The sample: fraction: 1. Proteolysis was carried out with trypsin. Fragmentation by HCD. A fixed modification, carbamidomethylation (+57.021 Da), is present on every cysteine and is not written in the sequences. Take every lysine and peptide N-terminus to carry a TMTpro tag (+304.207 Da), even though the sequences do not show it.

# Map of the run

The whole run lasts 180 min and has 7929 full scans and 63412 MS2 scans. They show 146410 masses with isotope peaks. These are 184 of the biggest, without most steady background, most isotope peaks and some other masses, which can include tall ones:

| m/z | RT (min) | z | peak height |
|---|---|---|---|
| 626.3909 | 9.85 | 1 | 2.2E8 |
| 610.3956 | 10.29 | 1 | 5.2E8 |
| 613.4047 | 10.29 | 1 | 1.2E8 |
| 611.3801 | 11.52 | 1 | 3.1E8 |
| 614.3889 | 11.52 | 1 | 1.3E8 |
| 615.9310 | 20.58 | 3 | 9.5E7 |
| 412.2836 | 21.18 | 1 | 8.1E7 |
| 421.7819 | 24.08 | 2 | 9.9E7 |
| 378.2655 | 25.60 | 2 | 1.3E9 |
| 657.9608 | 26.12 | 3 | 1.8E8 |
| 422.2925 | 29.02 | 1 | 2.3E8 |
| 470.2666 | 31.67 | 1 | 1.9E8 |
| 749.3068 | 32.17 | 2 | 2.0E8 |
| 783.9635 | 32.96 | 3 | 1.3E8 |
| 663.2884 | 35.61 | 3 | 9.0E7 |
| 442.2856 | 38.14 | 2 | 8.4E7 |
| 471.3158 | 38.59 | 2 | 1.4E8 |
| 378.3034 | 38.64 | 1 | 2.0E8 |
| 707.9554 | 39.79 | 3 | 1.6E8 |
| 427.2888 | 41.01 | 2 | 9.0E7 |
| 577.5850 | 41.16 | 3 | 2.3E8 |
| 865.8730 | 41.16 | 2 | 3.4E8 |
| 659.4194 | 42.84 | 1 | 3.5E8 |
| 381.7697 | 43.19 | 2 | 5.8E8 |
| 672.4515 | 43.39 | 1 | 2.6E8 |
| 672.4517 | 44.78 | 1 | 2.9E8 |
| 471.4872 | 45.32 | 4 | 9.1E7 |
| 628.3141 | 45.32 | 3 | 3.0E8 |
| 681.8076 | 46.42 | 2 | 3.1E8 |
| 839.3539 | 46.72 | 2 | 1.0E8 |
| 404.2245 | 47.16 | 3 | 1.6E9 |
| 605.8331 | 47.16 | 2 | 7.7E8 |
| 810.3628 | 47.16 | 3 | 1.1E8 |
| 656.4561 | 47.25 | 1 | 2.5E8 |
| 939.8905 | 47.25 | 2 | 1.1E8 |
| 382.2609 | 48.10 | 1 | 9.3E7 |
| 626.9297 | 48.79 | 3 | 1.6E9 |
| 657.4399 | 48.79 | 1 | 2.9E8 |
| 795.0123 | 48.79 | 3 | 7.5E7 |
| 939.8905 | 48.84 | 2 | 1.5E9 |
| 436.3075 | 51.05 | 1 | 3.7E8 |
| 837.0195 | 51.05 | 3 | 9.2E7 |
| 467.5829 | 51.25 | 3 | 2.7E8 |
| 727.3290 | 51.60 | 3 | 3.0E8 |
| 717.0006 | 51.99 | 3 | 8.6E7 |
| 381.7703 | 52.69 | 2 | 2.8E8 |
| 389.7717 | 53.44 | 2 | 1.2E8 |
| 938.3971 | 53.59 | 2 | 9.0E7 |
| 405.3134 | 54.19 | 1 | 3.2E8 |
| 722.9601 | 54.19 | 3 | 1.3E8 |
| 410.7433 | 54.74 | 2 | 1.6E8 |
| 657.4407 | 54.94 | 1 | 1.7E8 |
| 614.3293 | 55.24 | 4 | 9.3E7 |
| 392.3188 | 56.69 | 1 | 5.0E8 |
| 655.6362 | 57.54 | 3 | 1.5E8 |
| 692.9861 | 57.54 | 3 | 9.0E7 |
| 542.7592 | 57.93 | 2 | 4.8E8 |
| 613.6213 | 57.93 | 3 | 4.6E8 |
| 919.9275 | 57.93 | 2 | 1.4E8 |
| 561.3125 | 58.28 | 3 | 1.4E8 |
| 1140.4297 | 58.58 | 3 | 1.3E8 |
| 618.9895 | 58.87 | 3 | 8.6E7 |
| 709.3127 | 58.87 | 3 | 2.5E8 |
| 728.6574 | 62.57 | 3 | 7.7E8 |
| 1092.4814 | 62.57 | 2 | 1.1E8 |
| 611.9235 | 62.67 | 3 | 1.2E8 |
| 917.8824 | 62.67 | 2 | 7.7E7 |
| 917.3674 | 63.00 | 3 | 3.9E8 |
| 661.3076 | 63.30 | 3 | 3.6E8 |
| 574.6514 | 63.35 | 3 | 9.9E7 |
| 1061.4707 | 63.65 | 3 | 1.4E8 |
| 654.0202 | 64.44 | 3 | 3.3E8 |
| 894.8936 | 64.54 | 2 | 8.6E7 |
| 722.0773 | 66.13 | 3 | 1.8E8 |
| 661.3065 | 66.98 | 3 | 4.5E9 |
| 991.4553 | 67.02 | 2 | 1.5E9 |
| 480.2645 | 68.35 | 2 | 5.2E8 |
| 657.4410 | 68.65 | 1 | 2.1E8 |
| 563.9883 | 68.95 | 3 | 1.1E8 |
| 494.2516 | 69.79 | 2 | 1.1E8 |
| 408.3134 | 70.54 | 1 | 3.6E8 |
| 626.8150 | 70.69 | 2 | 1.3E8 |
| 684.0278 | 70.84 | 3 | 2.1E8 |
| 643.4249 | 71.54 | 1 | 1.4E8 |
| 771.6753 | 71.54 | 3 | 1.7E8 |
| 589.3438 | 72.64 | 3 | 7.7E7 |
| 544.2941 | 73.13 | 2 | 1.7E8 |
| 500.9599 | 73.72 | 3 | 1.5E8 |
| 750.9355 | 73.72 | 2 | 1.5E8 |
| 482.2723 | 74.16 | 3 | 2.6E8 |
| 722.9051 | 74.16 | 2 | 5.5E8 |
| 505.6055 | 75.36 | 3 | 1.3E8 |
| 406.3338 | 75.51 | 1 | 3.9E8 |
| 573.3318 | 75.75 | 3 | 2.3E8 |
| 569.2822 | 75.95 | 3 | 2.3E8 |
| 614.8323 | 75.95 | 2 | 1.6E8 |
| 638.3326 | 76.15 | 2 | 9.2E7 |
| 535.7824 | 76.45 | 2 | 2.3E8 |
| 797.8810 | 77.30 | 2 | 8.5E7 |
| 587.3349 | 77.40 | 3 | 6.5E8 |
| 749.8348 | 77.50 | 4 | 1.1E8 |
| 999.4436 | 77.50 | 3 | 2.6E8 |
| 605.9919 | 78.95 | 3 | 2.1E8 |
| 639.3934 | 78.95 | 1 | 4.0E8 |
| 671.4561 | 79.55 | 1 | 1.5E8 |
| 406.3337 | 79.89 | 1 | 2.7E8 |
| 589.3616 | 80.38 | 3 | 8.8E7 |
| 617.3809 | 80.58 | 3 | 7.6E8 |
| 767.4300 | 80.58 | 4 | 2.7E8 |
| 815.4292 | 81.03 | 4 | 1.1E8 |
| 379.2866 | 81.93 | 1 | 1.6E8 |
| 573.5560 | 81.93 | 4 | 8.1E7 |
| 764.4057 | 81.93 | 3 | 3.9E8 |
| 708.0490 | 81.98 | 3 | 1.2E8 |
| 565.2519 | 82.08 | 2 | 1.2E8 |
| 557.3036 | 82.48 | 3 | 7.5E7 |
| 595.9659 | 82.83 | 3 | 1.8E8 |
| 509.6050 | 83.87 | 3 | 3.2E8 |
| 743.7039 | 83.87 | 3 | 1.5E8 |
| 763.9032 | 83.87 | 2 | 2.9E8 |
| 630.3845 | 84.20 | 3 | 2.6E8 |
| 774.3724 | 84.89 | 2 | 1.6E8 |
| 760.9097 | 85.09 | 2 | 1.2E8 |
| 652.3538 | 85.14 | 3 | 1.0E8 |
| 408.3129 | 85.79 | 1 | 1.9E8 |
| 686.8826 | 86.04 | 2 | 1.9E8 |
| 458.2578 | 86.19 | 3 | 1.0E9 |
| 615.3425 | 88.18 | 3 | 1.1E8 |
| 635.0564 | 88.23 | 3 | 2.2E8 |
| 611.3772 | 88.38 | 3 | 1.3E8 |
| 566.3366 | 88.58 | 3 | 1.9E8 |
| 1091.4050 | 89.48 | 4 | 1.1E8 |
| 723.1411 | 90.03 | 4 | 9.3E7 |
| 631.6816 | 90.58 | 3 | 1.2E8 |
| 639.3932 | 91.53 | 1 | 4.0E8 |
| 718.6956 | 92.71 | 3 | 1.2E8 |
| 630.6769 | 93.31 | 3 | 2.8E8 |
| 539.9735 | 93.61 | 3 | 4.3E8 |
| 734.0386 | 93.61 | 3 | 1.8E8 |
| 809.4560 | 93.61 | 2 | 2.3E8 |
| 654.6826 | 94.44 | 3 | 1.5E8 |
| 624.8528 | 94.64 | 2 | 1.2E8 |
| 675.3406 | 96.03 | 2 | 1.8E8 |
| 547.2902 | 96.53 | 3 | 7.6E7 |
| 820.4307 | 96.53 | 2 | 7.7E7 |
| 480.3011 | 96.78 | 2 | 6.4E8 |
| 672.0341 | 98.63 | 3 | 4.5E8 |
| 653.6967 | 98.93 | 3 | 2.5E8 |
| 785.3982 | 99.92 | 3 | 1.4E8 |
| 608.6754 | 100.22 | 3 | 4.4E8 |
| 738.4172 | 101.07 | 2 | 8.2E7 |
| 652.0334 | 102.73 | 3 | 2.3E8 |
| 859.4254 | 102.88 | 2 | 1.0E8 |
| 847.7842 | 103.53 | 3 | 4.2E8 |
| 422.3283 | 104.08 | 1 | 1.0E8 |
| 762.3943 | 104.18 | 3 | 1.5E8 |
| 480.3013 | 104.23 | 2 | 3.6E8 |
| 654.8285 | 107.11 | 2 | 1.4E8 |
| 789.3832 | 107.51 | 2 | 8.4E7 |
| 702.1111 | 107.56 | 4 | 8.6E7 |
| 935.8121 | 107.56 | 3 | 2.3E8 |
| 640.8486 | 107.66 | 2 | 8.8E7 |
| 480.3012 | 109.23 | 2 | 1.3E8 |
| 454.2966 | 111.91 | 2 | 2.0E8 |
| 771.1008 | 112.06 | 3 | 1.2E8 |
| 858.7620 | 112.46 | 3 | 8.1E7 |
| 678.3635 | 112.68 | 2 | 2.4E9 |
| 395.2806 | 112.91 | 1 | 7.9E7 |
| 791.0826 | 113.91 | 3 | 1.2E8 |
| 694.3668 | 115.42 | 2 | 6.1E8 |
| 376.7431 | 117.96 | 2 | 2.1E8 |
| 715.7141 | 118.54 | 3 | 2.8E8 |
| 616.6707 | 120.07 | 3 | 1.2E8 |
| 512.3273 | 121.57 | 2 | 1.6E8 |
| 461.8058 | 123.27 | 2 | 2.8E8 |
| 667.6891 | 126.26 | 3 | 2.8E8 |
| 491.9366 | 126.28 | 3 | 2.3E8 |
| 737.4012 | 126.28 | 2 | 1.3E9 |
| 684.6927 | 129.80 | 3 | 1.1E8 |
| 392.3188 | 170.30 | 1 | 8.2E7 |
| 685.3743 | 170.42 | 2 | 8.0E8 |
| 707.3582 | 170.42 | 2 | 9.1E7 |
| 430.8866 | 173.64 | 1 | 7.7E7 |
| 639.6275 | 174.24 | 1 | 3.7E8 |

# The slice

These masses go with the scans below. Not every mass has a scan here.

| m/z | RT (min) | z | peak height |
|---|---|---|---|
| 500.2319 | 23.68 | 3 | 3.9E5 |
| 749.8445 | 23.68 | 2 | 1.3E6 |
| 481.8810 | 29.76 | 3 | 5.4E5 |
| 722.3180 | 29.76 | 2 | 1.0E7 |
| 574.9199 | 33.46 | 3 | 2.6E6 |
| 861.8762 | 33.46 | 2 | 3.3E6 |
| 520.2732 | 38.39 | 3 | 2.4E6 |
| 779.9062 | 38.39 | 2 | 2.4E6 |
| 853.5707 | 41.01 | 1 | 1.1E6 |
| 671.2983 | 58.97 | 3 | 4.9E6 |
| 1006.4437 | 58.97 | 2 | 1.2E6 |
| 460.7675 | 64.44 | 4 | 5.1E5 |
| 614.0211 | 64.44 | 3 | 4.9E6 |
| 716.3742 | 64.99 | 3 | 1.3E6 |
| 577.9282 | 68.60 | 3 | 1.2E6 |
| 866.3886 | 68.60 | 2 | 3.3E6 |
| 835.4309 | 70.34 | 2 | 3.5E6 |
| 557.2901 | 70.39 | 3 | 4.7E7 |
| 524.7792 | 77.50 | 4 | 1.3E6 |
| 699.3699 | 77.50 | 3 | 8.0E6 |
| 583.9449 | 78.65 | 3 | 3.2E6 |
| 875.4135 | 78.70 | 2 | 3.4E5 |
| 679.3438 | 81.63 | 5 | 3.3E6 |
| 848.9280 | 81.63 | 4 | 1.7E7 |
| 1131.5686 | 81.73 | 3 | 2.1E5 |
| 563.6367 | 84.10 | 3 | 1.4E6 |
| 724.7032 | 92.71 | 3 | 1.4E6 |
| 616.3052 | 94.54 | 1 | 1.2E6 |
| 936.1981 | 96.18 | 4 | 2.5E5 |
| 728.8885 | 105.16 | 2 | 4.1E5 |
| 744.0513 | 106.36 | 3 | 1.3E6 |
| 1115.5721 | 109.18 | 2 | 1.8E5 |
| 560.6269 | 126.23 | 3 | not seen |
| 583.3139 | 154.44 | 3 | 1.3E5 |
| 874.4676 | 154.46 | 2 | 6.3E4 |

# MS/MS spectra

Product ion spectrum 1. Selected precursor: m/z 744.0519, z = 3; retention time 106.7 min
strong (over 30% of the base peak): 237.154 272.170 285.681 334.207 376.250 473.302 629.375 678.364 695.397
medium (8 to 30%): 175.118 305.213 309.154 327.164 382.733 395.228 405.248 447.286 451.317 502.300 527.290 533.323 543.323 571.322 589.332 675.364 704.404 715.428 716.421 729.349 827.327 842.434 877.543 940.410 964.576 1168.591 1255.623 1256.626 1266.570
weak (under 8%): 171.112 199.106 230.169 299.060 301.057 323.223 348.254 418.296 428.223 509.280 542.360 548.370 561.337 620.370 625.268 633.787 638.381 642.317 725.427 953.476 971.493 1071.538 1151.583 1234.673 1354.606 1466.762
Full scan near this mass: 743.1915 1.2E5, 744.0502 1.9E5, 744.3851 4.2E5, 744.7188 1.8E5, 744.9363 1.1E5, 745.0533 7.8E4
Peak annotations: 175.118 [y1 +R]; 272.170 [y2 +P]; 625.268 [y5 +VSS[Phospho]]; 827.327 [y7 +SD]; 940.410 [y8 +L]; 1266.570 [y11 +PTQ]; 633.787 [y11^2+]; 376.250 [b1 +A]; 473.302 [b2 +P]; 877.543 [b6]; 964.576 [b7 +S]; 428.223 [y4-98]; 527.290 [y5-98]; 642.317 [y6-98]; 729.349 [y7-98]; 842.434 [y8-98]; 1071.538 [y10-98]; 1168.591 [y11-98]; 1255.623 [y12-98]; 348.254 [a1]; 542.360 [a3]; 309.154 [PTQ-18 internal]; 327.164 [PTQ internal]; 395.228 [PPIS internal]; 405.248 [PPPI internal]; 502.300 [PPPPI internal]; 589.332 [PPPPIS internal]; 305.213 [whole tag]; 1256.626 [y12-98 isotope]
Hits:
1. APPPPISPTQLSDVSS[Phospho]PR 90%
2. APPPPISPTQLSDVS[Phospho]SPR 10%
Same sequence; the site is what is uncertain.

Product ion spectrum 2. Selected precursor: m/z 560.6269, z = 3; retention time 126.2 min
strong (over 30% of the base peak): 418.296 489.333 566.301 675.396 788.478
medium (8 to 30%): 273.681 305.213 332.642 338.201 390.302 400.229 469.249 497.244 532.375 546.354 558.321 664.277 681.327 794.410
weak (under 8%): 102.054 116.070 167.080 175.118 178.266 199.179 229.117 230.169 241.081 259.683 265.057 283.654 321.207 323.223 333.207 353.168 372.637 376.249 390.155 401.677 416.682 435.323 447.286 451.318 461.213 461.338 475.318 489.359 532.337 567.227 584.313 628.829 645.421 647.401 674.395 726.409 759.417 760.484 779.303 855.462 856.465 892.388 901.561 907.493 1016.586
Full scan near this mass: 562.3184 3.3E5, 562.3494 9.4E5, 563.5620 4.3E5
Peak annotations: 175.118 [y1 +R]; 400.229 [y3 +PQ]; 567.227 [y4 +S[Phospho]]; 664.277 [y5 +P]; 332.642 [y5^2+]; 779.303 [y6 +D]; 390.155 [y6^2+]; 892.388 [y7 +L]; 418.296 [b1 +L]; 546.354 [b2 +Q]; 675.396 [b3 +E]; 788.478 [b4 +L]; 901.561 [b5 +L]; 1016.586 [b6 +D]; 469.249 [y4-98]; 566.301 [y5-98]; 283.654 [y5-98^2+]; 681.327 [y6-98]; 794.410 [y7-98]; 907.493 [y8-98]; 390.302 [a1]; 647.401 [a3]; 760.484 [a4]; 229.117 [LD internal]; 265.057 [PS[Phospho] internal]; 102.054 [E immonium]; 305.213 [whole tag]
Hits:
1. LQELLDPS[Phospho]PQR 99%

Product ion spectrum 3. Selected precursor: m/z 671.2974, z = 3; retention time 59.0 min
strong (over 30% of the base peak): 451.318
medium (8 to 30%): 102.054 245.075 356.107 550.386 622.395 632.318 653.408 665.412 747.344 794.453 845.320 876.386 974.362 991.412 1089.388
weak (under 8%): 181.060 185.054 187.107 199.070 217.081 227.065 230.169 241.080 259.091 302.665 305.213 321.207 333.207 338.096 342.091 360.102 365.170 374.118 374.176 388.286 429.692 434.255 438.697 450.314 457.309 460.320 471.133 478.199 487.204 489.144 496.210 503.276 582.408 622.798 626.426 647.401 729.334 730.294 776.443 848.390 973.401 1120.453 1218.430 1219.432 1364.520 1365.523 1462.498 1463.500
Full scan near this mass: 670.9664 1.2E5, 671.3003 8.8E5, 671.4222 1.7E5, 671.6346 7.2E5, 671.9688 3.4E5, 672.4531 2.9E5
Peak annotations: 451.318 [y1 +K]; 550.386 [y2 +V]; 665.412 [y3 +D]; 333.207 [y3^2+]; 794.453 [y4 +E]; 434.255 [b1 +E]; 730.294 [b3 +S[Phospho]E]; 845.320 [b4 +D]; 974.362 [b5 +E]; 1089.388 [b6 +D]; 1218.430 [b7 +E]; 1462.498 [b9 +ED]; 647.401 [y3-18]; 776.443 [y4-18]; 503.276 [b2-98]; 632.318 [b3-98]; 747.344 [b4-98]; 876.386 [b5-98]; 991.412 [b6-98]; 1120.453 [b7-98]; 1364.520 [b9-98]; 217.081 [ED-28 internal]; 227.065 [ED-18 internal]; 241.080 [EE-18 internal]; 245.075 [ED internal]; 259.091 [EE internal]; 342.091 [DED-18 internal]; 356.107 [EDE-18 internal]; 360.102 [DED internal]; 374.118 [EDE internal]; 489.144 [EDED internal]; 102.054 [E immonium]; 305.213 [whole tag]; 1219.432 [b7 isotope]; 1365.523 [b9-98 isotope]; 1463.500 [b9 isotope]
Hits:
1. ES[Phospho]EDEDEEDVK 99%

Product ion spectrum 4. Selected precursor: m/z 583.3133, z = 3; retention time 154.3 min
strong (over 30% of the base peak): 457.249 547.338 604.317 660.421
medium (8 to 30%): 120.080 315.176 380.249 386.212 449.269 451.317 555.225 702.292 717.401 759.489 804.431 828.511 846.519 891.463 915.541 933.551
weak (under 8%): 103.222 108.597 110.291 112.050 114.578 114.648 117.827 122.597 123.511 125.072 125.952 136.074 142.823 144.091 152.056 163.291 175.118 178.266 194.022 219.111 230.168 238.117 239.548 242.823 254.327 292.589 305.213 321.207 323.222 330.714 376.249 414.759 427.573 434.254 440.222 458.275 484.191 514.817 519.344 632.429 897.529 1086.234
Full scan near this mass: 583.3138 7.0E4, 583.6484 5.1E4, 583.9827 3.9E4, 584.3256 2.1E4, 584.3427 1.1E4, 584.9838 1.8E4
Peak annotations: 175.118 [y1 +R]; 484.191 [y4 +AAS[Phospho]]; 555.225 [y5 +A]; 702.292 [y6 +F]; 434.254 [b1 +E]; 547.338 [b2 +L]; 660.421 [b3 +L]; 759.489 [b4 +V]; 846.519 [b5 +S]; 933.551 [b6 +S]; 315.176 [y3-98]; 386.212 [y4-98]; 457.249 [y5-98]; 604.317 [y6-98]; 717.401 [y7-98]; 804.431 [y8-98]; 891.463 [y9-98]; 828.511 [b5-18]; 915.541 [b6-18]; 519.344 [a2]; 632.429 [a3]; 219.111 [FA internal]; 120.080 [F immonium]; 305.213 [whole tag]
Hits:
1. ELLVSSIFAAAS[Phospho]R 98%

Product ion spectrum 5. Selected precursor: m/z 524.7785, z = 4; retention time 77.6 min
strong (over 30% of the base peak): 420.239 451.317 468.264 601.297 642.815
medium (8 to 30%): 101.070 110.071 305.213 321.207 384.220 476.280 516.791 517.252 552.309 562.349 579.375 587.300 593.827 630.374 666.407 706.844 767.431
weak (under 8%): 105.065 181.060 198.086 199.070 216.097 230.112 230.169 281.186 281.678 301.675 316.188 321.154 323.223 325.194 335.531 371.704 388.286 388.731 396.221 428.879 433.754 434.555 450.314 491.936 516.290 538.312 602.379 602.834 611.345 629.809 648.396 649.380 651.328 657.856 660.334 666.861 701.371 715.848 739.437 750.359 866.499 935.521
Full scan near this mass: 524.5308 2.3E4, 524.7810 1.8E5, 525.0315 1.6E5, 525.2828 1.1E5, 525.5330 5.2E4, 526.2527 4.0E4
Peak annotations: 451.317 [y1 +K]; 579.375 [y2 +Q]; 666.407 [y3 +S]; 420.239 [b1 +D]; 630.374 [b3 +PL]; 767.431 [b4 +H]; 384.220 [b4^2+]; 866.499 [b5 +V]; 433.754 [b5^2+]; 517.252 [b6^2+ +S[Phospho]]; 601.297 [b8^2+ +PA]; 715.848 [b10^2+ +TQ]; 562.349 [y2-17]; 281.678 [y2-17^2+]; 648.396 [y3-18]; 649.380 [y3-17]; 325.194 [y3-17^2+]; 388.731 [y4-18^2+]; 935.521 [b6-98]; 468.264 [b6-98^2+]; 516.791 [b7-98^2+]; 552.309 [b8-98^2+]; 602.834 [b9-98^2+]; 642.815 [b9-18^2+]; 666.861 [b10-98^2+]; 706.844 [b10-18^2+]; 750.359 [b11-18^2+]; 602.379 [a3]; 739.437 [a4]; 198.086 [QS-18 internal]; 216.097 [QS internal]; 230.112 [TQ internal]; 101.070 [Q immonium]; 110.071 [H immonium]; 305.213 [whole tag]
Hits:
1. DPLHVS[Phospho]PATQSQK 99%

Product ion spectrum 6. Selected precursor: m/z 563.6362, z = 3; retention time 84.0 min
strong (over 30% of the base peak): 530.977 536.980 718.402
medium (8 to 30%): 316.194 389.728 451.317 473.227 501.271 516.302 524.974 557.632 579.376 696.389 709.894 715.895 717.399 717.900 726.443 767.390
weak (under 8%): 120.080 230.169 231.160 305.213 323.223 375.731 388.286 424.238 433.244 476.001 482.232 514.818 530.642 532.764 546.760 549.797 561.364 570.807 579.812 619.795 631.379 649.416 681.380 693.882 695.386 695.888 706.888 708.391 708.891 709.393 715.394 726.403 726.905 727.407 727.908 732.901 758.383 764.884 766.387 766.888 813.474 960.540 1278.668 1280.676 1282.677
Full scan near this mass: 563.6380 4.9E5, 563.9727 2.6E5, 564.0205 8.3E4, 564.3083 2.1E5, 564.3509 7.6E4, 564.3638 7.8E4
Peak annotations: 451.317 [y1 +K]; 579.376 [y2 +Q]; 726.443 [y3 +F]; 813.474 [y4 +S]; 960.540 [y5 +F]; 231.160 [b1^2+ +R]; 482.232 [b5^2+]; 619.795 [b7^2+ +FQ]; 561.364 [y2-18]; 631.379 [b3-98]; 316.194 [b3-98^2+]; 389.728 [b4-98^2+]; 433.244 [b5-98^2+]; 473.227 [b5-18^2+]; 546.760 [b6-18^2+]; 570.807 [b7-98^2+]; 530.977 [precursor-98^3+]; 557.632 [precursor-18^3+]; 120.080 [F immonium]; 305.213 [whole tag]
Hits:
1. RTS[Phospho]FSFQK 80%
2. RT[Phospho]SFSFQK 15%
Same sequence; the site is what is uncertain.

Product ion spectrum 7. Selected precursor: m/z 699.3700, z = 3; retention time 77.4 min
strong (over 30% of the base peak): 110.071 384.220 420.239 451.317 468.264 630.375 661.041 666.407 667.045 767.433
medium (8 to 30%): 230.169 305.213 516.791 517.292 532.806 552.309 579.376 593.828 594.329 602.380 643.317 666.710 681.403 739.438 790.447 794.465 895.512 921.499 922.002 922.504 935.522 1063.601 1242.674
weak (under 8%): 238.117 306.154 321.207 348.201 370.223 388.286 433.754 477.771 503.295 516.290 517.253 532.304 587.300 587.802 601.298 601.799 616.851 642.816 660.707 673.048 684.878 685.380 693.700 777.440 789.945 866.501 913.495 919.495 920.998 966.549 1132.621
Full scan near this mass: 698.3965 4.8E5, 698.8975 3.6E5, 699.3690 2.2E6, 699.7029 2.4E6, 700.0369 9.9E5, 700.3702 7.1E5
The same neutral mass as scan 5, at another charge and at about the same time. The peaks in common include that scan's b4^2+, b5, b5^2+, b6^2+, b8^2+, y1, y2 and y3.
Peak annotations: 451.317 [y1 +K]; 579.376 [y2 +Q]; 666.407 [y3 +S]; 794.465 [y4 +Q]; 895.512 [y5 +T]; 966.549 [y6 +A]; 1063.601 [y7 +P]; 532.304 [y7^2+]; 420.239 [b1 +D]; 517.292 [b2 +P]; 630.375 [b3 +L]; 767.433 [b4 +H]; 384.220 [b4^2+]; 866.501 [b5 +V]; 433.754 [b5^2+]; 517.253 [b6^2+ +S[Phospho]]; 601.298 [b8^2+ +PA]; 777.440 [y4-17]; 1132.621 [y8-98]; 684.878 [y10-98^2+]; 789.945 [y12-98^2+]; 935.522 [b6-98]; 468.264 [b6-98^2+]; 516.791 [b7-98^2+]; 552.309 [b8-98^2+]; 642.816 [b9-18^2+]; 602.380 [a3]; 739.438 [a4]; 666.710 [precursor-98^3+]; 693.700 [precursor-17^3+]; 348.201 [PLH internal]; 110.071 [H immonium]; 305.213 [whole tag]; 532.806 [y7^2+ isotope]; 601.799 [b8^2+ isotope]; 685.380 [y10-98^2+ isotope]
Hits:
1. DPLHVS[Phospho]PATQSQK 99%

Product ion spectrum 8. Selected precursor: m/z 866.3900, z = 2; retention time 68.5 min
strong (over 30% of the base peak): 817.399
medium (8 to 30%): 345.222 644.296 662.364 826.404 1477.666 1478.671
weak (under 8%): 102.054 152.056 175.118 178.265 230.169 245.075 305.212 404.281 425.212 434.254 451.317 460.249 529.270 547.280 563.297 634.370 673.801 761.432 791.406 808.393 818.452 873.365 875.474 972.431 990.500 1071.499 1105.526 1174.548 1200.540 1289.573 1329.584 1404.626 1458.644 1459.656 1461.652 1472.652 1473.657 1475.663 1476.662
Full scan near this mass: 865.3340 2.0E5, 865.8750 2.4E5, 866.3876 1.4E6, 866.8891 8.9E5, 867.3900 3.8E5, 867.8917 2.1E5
Peak annotations: 175.118 [y1 +R]; 345.222 [y3 +GL]; 460.249 [y4 +D]; 434.254 [b1 +E]; 563.297 [b2 +E]; 662.364 [b3 +V]; 761.432 [b4 +V]; 818.452 [b5 +G]; 875.474 [b6 +G]; 990.500 [b7 +D]; 1105.526 [b8 +D]; 529.270 [y5-98]; 644.296 [y6-98]; 873.365 [y9-98]; 972.431 [y10-98]; 1071.499 [y11-98]; 1200.540 [y12-98]; 1174.548 [b9-98]; 1289.573 [b10-98]; 634.370 [a3]; 817.399 [precursor-98^2+]; 102.054 [E immonium]; 305.212 [whole tag]
Hits:
1. EEVVGGDDS[Phospho]DGLR 90%

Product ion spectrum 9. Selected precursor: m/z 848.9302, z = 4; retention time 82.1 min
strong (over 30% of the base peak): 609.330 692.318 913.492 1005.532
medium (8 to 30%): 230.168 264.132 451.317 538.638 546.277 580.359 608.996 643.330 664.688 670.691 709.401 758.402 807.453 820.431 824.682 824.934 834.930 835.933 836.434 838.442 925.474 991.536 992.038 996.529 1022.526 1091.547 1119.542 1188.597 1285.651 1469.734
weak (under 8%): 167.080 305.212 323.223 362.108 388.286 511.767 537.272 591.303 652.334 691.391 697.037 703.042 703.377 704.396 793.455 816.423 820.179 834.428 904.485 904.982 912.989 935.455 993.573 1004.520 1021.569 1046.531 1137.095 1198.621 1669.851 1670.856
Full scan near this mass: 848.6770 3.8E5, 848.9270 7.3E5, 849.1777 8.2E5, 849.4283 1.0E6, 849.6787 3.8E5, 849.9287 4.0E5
Peak annotations: 451.317 [y1 +K]; 580.359 [y2 +E]; 709.401 [y3 +E]; 838.442 [y4 +E]; 925.474 [y5 +S]; 1022.526 [y6 +P]; 511.767 [y6^2+]; 692.318 [y9^2+ +PPS[Phospho]]; 704.396 [b3 +RNE]; 1021.569 [b6 +AFV]; 591.303 [b7^2+ +C]; 807.453 [b8^2+ +K]; 538.638 [b8^3+]; 913.492 [b10^2+ +PD]; 609.330 [b10^3+]; 1005.532 [b12^2+ +PS]; 670.691 [b12^3+]; 703.042 [b13^3+ +P]; 691.391 [y3-18]; 820.431 [y4-18]; 1004.520 [y6-18]; 1091.547 [y7-98]; 546.277 [y7-98^2+]; 1188.597 [y8-98]; 1285.651 [y9-98]; 643.330 [y9-98^2+]; 1469.734 [y11-98]; 758.402 [b4-17]; 904.485 [b5-18]; 904.982 [b10-17^2+]; 996.529 [b12-18^2+]; 1137.095 [b15-98^2+]; 993.573 [a6]; 362.108 [PPS[Phospho] internal]; 305.212 [whole tag]; 703.377 [b13^3+ isotope]
Hits:
1. RNEAFVCKPDPSPPS[Phospho]PSEEEK 99%

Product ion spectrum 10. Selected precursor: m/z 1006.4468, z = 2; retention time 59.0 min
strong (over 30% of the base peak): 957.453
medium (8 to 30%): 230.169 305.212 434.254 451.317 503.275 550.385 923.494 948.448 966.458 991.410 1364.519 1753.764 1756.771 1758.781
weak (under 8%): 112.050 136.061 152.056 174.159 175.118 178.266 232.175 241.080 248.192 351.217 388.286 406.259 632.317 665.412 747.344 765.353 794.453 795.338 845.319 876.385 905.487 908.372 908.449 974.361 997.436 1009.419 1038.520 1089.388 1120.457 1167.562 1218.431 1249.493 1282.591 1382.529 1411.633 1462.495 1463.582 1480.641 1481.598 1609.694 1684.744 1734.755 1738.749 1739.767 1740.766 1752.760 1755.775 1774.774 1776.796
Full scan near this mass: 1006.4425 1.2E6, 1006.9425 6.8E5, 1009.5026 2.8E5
The same neutral mass as scan 3, in a different charge state and at about the same time. Shared peaks include that scan's b5, b6, b7, b9, y1, y2, y3 and y4.
Peak annotations: 451.317 [y1 +K]; 550.385 [y2 +V]; 665.412 [y3 +D]; 794.453 [y4 +E]; 923.494 [y5 +E]; 1038.520 [y6 +D]; 1167.562 [y7 +E]; 1282.591 [y8 +D]; 1411.633 [y9 +E]; 434.254 [b1 +E]; 845.319 [b4 +S[Phospho]ED]; 974.361 [b5 +E]; 1089.388 [b6 +D]; 1218.431 [b7 +E]; 1462.495 [b9 +ED]; 905.487 [y5-18]; 1480.641 [y10-98]; 503.275 [b2-98]; 632.317 [b3-98]; 747.344 [b4-98]; 876.385 [b5-98]; 991.410 [b6-98]; 1120.457 [b7-98]; 1249.493 [b8-98]; 1364.519 [b9-98]; 1463.582 [b10-98]; 406.259 [a1]; 957.453 [precursor-98^2+]; 997.436 [precursor-18^2+]; 305.212 [whole tag]
Hits:
1. ES[Phospho]EDEDEEDVK 99%

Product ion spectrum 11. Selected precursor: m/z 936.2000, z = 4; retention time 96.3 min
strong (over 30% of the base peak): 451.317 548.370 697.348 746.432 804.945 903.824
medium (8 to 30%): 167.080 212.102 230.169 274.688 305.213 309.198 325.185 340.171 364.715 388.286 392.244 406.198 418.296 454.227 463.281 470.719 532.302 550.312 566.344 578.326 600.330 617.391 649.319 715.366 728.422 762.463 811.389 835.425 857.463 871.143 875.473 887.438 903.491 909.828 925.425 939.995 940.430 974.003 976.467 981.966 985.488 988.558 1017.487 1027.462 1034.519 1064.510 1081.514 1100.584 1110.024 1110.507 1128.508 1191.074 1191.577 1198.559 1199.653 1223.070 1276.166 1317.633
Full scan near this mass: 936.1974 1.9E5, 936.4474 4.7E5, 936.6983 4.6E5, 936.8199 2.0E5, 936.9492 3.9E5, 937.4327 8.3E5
Peak annotations: 451.317 [y1 +K]; 548.370 [y2 +P]; 274.688 [y2^2+]; 715.366 [y3 +S[Phospho]]; 649.319 [y8^2+]; 392.244 [b1 +S]; 463.281 [b2 +A]; 550.312 [b3 +S]; 697.348 [b4 +M[Oxidation]]; 811.389 [b5 +N]; 940.430 [b6 +E]; 1027.462 [b7 +S]; 1128.508 [b8 +T]; 925.425 [b15^2+]; 981.966 [b16^2+ +I]; 1017.487 [b17^2+ +A]; 1081.514 [b18^2+ +Q]; 1110.024 [b19^2+ +G]; 1223.070 [b21^2+ +PE]; 617.391 [y3-98]; 309.198 [y3-98^2+]; 746.432 [y4-98]; 875.473 [y5-98]; 988.558 [y6-98]; 1199.653 [y8-98]; 600.330 [y8-98^2+]; 532.302 [b3-18]; 1064.510 [b8-64]; 1110.507 [b8-18]; 212.102 [PN internal]; 325.185 [PNL internal]; 454.227 [EPNL internal]; 305.213 [whole tag]
Hits:
1. SASM[Oxidation]NESTPTGITDHIAQGPEPNLEES[Phospho]PK 99%

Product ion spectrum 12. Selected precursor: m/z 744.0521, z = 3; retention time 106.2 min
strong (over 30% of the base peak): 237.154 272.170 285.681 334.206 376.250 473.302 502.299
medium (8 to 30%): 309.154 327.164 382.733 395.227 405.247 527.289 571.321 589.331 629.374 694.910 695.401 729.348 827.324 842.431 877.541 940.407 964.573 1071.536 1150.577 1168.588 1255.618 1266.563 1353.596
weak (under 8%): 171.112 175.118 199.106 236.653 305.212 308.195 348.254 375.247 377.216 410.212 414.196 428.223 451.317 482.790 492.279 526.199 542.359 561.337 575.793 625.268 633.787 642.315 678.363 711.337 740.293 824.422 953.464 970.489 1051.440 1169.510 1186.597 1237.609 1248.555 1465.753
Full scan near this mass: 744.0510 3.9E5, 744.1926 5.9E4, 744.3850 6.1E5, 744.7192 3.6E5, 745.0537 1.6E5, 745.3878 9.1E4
Same precursor as scan 1. Shared peaks include that scan's b7, y1, y2, y5, y7, y8, y11 and y11^2+.
Peak annotations: 175.118 [y1 +R]; 272.170 [y2 +P]; 526.199 [y4 +SS[Phospho]]; 625.268 [y5 +V]; 740.293 [y6 +D]; 827.324 [y7 +S]; 940.407 [y8 +L]; 1169.510 [y10 +TQ]; 1266.563 [y11 +P]; 633.787 [y11^2+]; 1353.596 [y12 +S]; 376.250 [b1 +A]; 473.302 [b2 +P]; 877.541 [b6]; 964.573 [b7 +S]; 428.223 [y4-98]; 527.289 [y5-98]; 642.315 [y6-98]; 729.348 [y7-98]; 842.431 [y8-98]; 970.489 [y9-98]; 1051.440 [y9-17]; 1071.536 [y10-98]; 1168.588 [y11-98]; 1248.555 [y11-18]; 1255.618 [y12-98]; 1465.753 [y14-98]; 348.254 [a1]; 542.359 [a3]; 171.112 [PT-28 internal]; 199.106 [PT internal]; 308.195 [PPI internal]; 309.154 [PTQ-18 internal]; 327.164 [PTQ internal]; 395.227 [PPIS internal]; 405.247 [PPPI internal]; 414.196 [SPTQ internal]; 492.279 [PPPIS internal]; 502.299 [PPPPI internal]; 589.331 [PPPPIS internal]; 305.212 [whole tag]
Hits:
1. APPPPISPTQLSDVSS[Phospho]PR 90%
2. APPPPISPTQLSDVS[Phospho]SPR 10%
Same sequence; the site is what is uncertain.

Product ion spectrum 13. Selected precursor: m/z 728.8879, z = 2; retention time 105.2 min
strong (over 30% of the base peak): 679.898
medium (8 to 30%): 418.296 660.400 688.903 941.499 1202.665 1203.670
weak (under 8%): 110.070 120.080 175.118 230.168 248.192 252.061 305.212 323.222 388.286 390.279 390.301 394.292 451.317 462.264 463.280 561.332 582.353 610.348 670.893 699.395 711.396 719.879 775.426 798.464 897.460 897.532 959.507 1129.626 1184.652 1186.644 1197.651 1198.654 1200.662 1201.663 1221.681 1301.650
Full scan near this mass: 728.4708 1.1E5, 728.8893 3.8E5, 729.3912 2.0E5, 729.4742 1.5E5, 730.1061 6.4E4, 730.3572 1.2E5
Peak annotations: 175.118 [y1 +R]; 462.264 [y4 +TSV]; 561.332 [y5 +V]; 660.400 [y6 +V]; 775.426 [y7 +D]; 418.296 [b1 +L]; 941.499 [y9-98]; 699.395 [b4-98]; 798.464 [b5-98]; 897.532 [b6-98]; 390.301 [a1]; 679.898 [precursor-98^2+]; 719.879 [precursor-18^2+]; 305.212 [whole tag]
Hits:
1. LPS[Phospho]DVVTSVR 99%

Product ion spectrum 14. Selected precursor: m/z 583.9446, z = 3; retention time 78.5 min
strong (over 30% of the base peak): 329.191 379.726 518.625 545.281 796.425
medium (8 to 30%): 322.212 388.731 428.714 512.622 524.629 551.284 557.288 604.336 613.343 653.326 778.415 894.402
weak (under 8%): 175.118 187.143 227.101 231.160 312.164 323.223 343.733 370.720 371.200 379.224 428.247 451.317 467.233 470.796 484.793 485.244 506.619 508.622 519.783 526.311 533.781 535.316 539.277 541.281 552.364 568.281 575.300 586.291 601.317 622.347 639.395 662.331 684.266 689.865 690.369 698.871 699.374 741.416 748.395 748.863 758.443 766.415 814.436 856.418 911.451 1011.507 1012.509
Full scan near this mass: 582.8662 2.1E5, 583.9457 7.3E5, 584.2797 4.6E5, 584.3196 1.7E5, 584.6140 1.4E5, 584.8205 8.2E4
Peak annotations: 175.118 [y1 +R]; 329.191 [y3 +PG]; 684.266 [y6 +TSS[Phospho]]; 894.402 [y8 +PL]; 231.160 [b1^2+ +R]; 371.200 [b3^2+ +IS[Phospho]]; 856.418 [b4 +D]; 428.714 [b4^2+]; 533.781 [b6^2+ +PL]; 312.164 [y3-17]; 485.244 [y5-98]; 586.291 [y6-98]; 699.374 [y7-98]; 796.425 [y8-98]; 911.451 [y9-98]; 322.212 [b3-98^2+]; 758.443 [b4-98]; 379.726 [b4-98^2+]; 428.247 [b5-98^2+]; 484.793 [b6-98^2+]; 535.316 [b7-98^2+]; 575.300 [b7-18^2+]; 662.331 [b9-98^2+]; 551.284 [precursor-98^3+]
Hits:
1. RIS[Phospho]DPLTSS[Phospho]PGR 90%

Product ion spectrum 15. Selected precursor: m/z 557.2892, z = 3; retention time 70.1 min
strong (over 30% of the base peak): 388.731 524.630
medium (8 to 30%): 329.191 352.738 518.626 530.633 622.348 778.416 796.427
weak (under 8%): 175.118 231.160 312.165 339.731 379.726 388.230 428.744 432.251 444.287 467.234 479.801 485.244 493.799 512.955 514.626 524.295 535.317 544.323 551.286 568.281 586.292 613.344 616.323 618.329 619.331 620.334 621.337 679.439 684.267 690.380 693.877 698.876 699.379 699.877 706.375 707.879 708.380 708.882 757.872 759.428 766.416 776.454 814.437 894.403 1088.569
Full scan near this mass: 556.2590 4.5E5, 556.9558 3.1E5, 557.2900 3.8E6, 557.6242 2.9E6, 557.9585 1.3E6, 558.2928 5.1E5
Against scan 14, the neutral mass is about 79.97 Da lighter. Shared peaks include scan 14's b1^2+, y1, y3, y6 and y8. Moved by the same mass, divided by the ion's charge: that scan's b4 to 776.454, b4^2+ to 388.731, b6^2+ to 493.799.
Peak annotations: 175.118 [y1 +R]; 329.191 [y3 +PG]; 684.267 [y6 +TSS[Phospho]]; 894.403 [y8 +PL]; 231.160 [b1^2+ +R]; 776.454 [b4 +ISD]; 388.731 [b4^2+]; 493.799 [b6^2+ +PL]; 544.323 [b7^2+ +T]; 312.165 [y3-17]; 485.244 [y5-98]; 586.292 [y6-98]; 699.379 [y7-98]; 796.427 [y8-98]; 759.428 [b4-17]; 379.726 [b4-18^2+]; 428.744 [b5-17^2+]; 535.317 [b7-18^2+]; 622.348 [b9-98^2+]; 524.630 [precursor-98^3+]; 551.286 [precursor-18^3+]
Hits:
1. RISDPLTSS[Phospho]PGR 90%
2. RISDPLTS[Phospho]SPGR 5%
Same sequence; the site is what is uncertain.

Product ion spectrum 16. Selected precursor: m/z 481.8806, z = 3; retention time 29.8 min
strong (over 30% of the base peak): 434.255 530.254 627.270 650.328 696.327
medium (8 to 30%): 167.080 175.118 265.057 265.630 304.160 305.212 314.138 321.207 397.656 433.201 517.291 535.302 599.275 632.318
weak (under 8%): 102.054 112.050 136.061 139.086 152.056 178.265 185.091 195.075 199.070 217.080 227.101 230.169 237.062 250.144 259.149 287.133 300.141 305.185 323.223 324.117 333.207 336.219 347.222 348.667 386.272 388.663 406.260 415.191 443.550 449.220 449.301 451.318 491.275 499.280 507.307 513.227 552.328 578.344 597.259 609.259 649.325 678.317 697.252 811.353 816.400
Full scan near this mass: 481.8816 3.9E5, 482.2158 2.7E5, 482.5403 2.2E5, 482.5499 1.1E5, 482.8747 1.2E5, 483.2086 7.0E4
Peak annotations: 175.118 [y1 +R]; 304.160 [y2 +E]; 433.201 [y3 +E]; 530.254 [y4 +P]; 265.630 [y4^2+]; 697.252 [y5 +S[Phospho]]; 397.656 [y6^2+ +P]; 434.255 [b1 +E]; 535.302 [b2 +T]; 650.328 [b3 +D]; 287.133 [y2-17]; 415.191 [y3-18]; 513.227 [y4-17]; 599.275 [y5-98]; 300.141 [y5-98^2+]; 696.327 [y6-98]; 348.667 [y6-98^2+]; 811.353 [y7-98]; 517.291 [b2-18]; 632.318 [b3-18]; 816.400 [b5-98]; 406.260 [a1]; 507.307 [a2]; 449.220 [precursor-98^3+]; 199.070 [TD-18 internal]; 217.080 [TD internal]; 227.101 [PE internal]; 237.062 [PS[Phospho]-28 internal]; 265.057 [PS[Phospho] internal]; 102.054 [E immonium]; 305.212 [whole tag]
Hits:
1. ETDPS[Phospho]PEER 99%

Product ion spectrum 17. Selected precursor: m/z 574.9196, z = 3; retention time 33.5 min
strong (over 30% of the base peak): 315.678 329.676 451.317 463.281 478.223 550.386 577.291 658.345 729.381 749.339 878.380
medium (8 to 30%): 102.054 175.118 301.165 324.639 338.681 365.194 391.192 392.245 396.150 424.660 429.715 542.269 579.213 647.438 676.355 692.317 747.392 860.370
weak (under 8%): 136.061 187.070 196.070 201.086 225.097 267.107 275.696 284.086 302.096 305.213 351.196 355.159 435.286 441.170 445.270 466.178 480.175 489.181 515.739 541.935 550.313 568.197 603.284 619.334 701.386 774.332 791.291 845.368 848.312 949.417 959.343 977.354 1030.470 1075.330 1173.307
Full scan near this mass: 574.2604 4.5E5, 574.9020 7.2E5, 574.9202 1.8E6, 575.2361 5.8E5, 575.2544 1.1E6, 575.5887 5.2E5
Peak annotations: 175.118 [y1 +R]; 391.192 [y3 +SE]; 478.223 [y4 +S]; 577.291 [y5 +V]; 692.317 [y6 +D]; 749.339 [y7 +G]; 878.380 [y8 +E]; 949.417 [y9 +A]; 392.245 [b1 +S]; 463.281 [b2 +A]; 550.313 [b3 +S]; 774.332 [b5 +S[Phospho]G]; 845.368 [b6 +A]; 860.370 [y8-18]; 445.270 [b2-18]; 619.334 [b4-98]; 676.355 [b5-98]; 747.392 [b6-98]; 435.286 [a2]; 187.070 [EG internal]; 201.086 [AE internal]; 284.086 [EGD-18 internal]; 302.096 [EGD internal]; 102.054 [E immonium]; 305.213 [whole tag]
Hits:
1. SASS[Phospho]GAEGDVSSER 95%

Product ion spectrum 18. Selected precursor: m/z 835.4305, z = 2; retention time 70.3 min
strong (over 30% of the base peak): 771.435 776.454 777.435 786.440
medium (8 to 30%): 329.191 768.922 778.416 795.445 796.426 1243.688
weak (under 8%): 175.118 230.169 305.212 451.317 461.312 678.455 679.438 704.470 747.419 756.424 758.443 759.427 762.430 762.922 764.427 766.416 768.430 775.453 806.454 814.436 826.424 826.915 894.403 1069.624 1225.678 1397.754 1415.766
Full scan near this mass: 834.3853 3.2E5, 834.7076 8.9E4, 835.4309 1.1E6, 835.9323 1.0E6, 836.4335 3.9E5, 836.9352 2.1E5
The same neutral mass as scan 15, at another charge and at about the same time. Shared peaks include that scan's b4, y1, y3 and y8.
Peak annotations: 175.118 [y1 +R]; 329.191 [y3 +PG]; 894.403 [y8]; 461.312 [b1 +R]; 776.454 [b4 +ISD]; 796.426 [y8-98]; 758.443 [b4-18]; 759.427 [b4-17]; 1069.624 [b7-18]; 1243.688 [b9-98]; 1397.754 [b11-98]; 786.440 [precursor-98^2+]; 826.424 [precursor-18^2+]; 826.915 [precursor-17^2+]; 305.212 [whole tag]
Hits:
1. RISDPLTSS[Phospho]PGR 60%
2. RISDPLT[Phospho]SSPGR 10%
3. RISDPLTS[Phospho]SPGR 5%
Same sequence; the site is what is uncertain.

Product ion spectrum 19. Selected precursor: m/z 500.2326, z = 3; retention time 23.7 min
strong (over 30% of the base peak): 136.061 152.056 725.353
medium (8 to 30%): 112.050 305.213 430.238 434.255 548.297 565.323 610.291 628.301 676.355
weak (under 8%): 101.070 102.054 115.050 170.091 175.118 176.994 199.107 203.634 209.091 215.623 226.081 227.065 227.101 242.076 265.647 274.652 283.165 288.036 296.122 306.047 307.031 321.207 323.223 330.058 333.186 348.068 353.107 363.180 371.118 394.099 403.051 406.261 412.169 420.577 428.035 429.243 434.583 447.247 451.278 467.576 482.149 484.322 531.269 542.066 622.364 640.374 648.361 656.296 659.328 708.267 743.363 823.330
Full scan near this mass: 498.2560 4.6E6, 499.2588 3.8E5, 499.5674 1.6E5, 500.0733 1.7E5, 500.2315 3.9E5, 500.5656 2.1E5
Peak annotations: 175.118 [y1 +R]; 333.186 [y3 +SA]; 430.238 [y4 +P]; 215.623 [y4^2+]; 823.330 [y7 +PES[Phospho]]; 412.169 [y7^2+]; 434.255 [b1 +E]; 548.297 [b2 +N]; 676.355 [b3 +Q]; 628.301 [y6-98]; 708.267 [y6-18]; 725.353 [y7-98]; 363.180 [y7-98^2+]; 531.269 [b2-17]; 659.328 [b3-17]; 406.261 [a1]; 648.361 [a3]; 467.576 [precursor-98^3+]; 394.099 [PES[Phospho] internal]; 101.070 [Q immonium]; 102.054 [E immonium]; 305.213 [whole tag]
Hits:
1. ENQPES[Phospho]PSAR 95%

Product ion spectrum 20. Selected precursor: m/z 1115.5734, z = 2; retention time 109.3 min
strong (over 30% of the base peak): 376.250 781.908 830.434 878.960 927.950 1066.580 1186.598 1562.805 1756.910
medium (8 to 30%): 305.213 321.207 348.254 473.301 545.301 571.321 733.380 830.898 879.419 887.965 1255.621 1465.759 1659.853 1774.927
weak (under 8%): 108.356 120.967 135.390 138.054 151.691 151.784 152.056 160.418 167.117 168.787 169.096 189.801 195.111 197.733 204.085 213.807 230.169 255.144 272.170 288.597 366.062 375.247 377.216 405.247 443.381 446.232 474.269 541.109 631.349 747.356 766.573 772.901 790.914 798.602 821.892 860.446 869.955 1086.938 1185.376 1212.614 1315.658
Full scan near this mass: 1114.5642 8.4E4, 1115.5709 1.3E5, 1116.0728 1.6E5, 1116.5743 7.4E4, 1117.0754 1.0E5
The same neutral mass as scan 1, in a different charge state, but 3 min later. A modification may sit on another residue here, which would move the fragments between the two sites. The peaks in common include scan 1's b1, b2 and y2.
Peak annotations: 272.170 [y2 +PR]; 446.232 [y4 +SS]; 545.301 [y5 +V]; 747.356 [y7 +SD]; 860.446 [y8 +L]; 1186.598 [y11 +PTQ]; 830.898 [y15^2+]; 879.419 [y16^2+ +P]; 927.950 [y17^2+ +P]; 376.250 [b1 +A]; 473.301 [b2 +P]; 255.144 [y2-17]; 1255.621 [y12-98]; 733.380 [y14-98^2+]; 1562.805 [y15-98]; 781.908 [y15-98^2+]; 821.892 [y15-18^2+]; 1659.853 [y16-98]; 830.434 [y16-98^2+]; 1756.910 [y17-98]; 878.960 [y17-98^2+]; 1465.759 [b11-18]; 348.254 [a1]; 1066.580 [precursor-98^2+]; 167.117 [PP-28 internal]; 195.111 [PP internal]; 405.247 [PPPI internal]; 305.213 [whole tag]
Hits:
1. APPPPIS[Phospho]PTQLSDVSSPR 98%

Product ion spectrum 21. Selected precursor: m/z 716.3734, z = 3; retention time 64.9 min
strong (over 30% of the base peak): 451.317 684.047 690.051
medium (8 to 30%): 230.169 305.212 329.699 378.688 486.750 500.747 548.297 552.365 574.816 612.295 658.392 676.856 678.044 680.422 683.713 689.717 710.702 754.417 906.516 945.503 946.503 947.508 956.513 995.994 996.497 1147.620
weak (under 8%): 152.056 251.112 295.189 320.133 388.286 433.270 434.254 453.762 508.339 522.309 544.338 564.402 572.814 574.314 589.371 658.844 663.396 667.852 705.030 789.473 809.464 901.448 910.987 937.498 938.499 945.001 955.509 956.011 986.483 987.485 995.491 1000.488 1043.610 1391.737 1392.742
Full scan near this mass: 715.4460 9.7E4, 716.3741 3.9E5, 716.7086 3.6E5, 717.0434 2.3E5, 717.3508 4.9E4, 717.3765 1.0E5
Peak annotations: 451.317 [y1 +K]; 552.365 [y2 +T]; 680.422 [y3 +Q]; 809.464 [y4 +E]; 906.516 [y5 +P]; 453.762 [y5^2+]; 1147.620 [y8 +PGS]; 574.314 [y8^2+]; 1391.737 [y10 +PF]; 433.270 [b1 +Q]; 589.371 [b2 +R]; 295.189 [b2^2+]; 378.688 [b3^2+ +S[Phospho]]; 1000.488 [b5 +PF]; 500.747 [b5^2+]; 663.396 [y3-17]; 658.392 [b3-98]; 329.699 [b3-98^2+]; 612.295 [b8-18^2+]; 683.713 [precursor-98^3+]; 710.702 [precursor-17^3+]; 305.212 [whole tag]; 1392.742 [y10 isotope]
Hits:
1. QRS[Phospho]PFPGSPEQTK 99%

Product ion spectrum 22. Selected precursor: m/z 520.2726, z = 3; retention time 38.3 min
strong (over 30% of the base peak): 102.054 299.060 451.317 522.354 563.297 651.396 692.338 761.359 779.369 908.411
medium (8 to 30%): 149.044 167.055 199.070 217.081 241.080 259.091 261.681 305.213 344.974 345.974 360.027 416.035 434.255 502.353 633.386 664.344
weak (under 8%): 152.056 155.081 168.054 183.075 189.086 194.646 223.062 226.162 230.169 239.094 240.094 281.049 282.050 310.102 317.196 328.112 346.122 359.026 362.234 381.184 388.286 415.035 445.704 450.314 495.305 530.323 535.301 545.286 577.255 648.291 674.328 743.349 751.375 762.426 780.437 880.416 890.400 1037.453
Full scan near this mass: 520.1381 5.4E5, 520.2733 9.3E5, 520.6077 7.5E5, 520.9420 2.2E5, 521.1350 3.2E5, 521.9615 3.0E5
Peak annotations: 451.317 [y1 +K]; 226.162 [y1^2+]; 522.354 [y2 +A]; 261.681 [y2^2+]; 651.396 [y3 +E]; 780.437 [y4 +E]; 434.255 [b1 +E]; 563.297 [b2 +E]; 692.338 [b3 +E]; 779.369 [b4 +S]; 908.411 [b5 +E]; 1037.453 [b6 +E]; 633.386 [y3-18]; 317.196 [y3-18^2+]; 762.426 [y4-18]; 545.286 [b2-18]; 674.328 [b3-18]; 761.359 [b4-18]; 890.400 [b5-18]; 535.301 [a2]; 664.344 [a3]; 751.375 [a4]; 880.416 [a5]; 189.086 [ES-28 internal]; 199.070 [ES-18 internal]; 217.081 [ES internal]; 241.080 [EE-18 internal]; 259.091 [EE internal]; 328.112 [EES-18 internal]; 346.122 [EES internal]; 102.054 [E immonium]; 305.213 [whole tag]
Hits:
1. EEESEEAK 99%

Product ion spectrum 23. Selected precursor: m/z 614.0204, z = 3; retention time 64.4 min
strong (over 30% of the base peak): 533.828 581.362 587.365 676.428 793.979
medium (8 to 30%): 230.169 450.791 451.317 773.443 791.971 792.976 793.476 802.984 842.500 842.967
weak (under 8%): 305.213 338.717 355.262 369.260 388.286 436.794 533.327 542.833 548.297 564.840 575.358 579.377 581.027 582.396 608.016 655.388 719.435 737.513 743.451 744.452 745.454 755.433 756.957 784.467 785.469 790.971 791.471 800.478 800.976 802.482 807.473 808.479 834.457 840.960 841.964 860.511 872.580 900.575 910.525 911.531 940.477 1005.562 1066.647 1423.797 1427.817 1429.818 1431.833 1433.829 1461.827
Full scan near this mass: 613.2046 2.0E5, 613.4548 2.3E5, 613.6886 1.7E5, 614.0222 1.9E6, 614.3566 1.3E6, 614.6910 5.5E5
Peak annotations: 451.317 [y1 +K]; 579.377 [y2 +Q]; 676.428 [y3 +P]; 338.717 [y3^2+]; 940.477 [y5 +PS[Phospho]]; 737.513 [b1 +K]; 369.260 [b1^2+]; 900.575 [b2 +Y]; 450.791 [b2^2+]; 745.454 [y4-98]; 842.500 [y5-98]; 1005.562 [y6-98]; 1066.647 [b4-98]; 533.828 [b4-98^2+]; 872.580 [a2]; 581.362 [precursor-98^3+]; 608.016 [precursor-18^3+]; 305.213 [whole tag]
Hits:
1. KYPS[Phospho]PQK 99%

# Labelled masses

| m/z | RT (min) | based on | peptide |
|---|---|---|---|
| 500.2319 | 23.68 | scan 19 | ENQPES[Phospho]PSAR |
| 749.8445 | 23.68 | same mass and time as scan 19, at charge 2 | ENQPES[Phospho]PSAR |
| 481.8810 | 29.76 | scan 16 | ETDPS[Phospho]PEER |
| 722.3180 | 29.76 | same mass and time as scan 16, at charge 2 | ETDPS[Phospho]PEER |
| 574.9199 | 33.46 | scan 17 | SASS[Phospho]GAEGDVSSER |
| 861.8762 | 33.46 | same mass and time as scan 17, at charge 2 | SASS[Phospho]GAEGDVSSER |
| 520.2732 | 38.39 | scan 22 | EEESEEAK |
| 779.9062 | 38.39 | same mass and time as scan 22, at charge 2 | EEESEEAK |
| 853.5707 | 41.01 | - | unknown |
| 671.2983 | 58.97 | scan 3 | ES[Phospho]EDEDEEDVK |
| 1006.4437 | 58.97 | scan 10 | ES[Phospho]EDEDEEDVK |
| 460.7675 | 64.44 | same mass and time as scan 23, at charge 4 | KYPS[Phospho]PQK |
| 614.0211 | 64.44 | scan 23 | KYPS[Phospho]PQK |
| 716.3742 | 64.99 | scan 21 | QRS[Phospho]PFPGSPEQTK |
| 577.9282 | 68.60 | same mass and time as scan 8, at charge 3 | EEVVGGDDS[Phospho]DGLR |
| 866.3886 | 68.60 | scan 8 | EEVVGGDDS[Phospho]DGLR |
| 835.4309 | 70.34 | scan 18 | RISDPLTSS[Phospho]PGR (uncertain) |
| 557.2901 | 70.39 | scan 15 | RISDPLTSS[Phospho]PGR (site uncertain) |
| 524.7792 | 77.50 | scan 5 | DPLHVS[Phospho]PATQSQK |
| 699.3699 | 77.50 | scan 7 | DPLHVS[Phospho]PATQSQK |
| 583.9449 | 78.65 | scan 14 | RIS[Phospho]DPLTSS[Phospho]PGR |
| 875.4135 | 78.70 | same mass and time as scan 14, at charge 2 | RIS[Phospho]DPLTSS[Phospho]PGR |
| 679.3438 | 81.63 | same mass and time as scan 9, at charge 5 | RNEAFVCKPDPSPPS[Phospho]PSEEEK |
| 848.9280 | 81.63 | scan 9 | RNEAFVCKPDPSPPS[Phospho]PSEEEK |
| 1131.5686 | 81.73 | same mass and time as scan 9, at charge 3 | RNEAFVCKPDPSPPS[Phospho]PSEEEK |
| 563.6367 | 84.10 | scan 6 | RTS[Phospho]FSFQK (site uncertain) |
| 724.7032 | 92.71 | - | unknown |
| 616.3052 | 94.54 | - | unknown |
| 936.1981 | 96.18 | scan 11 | SASM[Oxidation]NESTPTGITDHIAQGPEPNLEES[Phospho]PK |
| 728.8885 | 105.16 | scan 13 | LPS[Phospho]DVVTSVR |
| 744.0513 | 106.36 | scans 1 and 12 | APPPPISPTQLSDVSS[Phospho]PR (site uncertain) |
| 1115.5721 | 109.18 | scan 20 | APPPPIS[Phospho]PTQLSDVSSPR |
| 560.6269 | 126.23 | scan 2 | LQELLDPS[Phospho]PQR |
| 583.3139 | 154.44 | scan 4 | ELLVSSIFAAAS[Phospho]R |
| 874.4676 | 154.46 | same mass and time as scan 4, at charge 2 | ELLVSSIFAAAS[Phospho]R |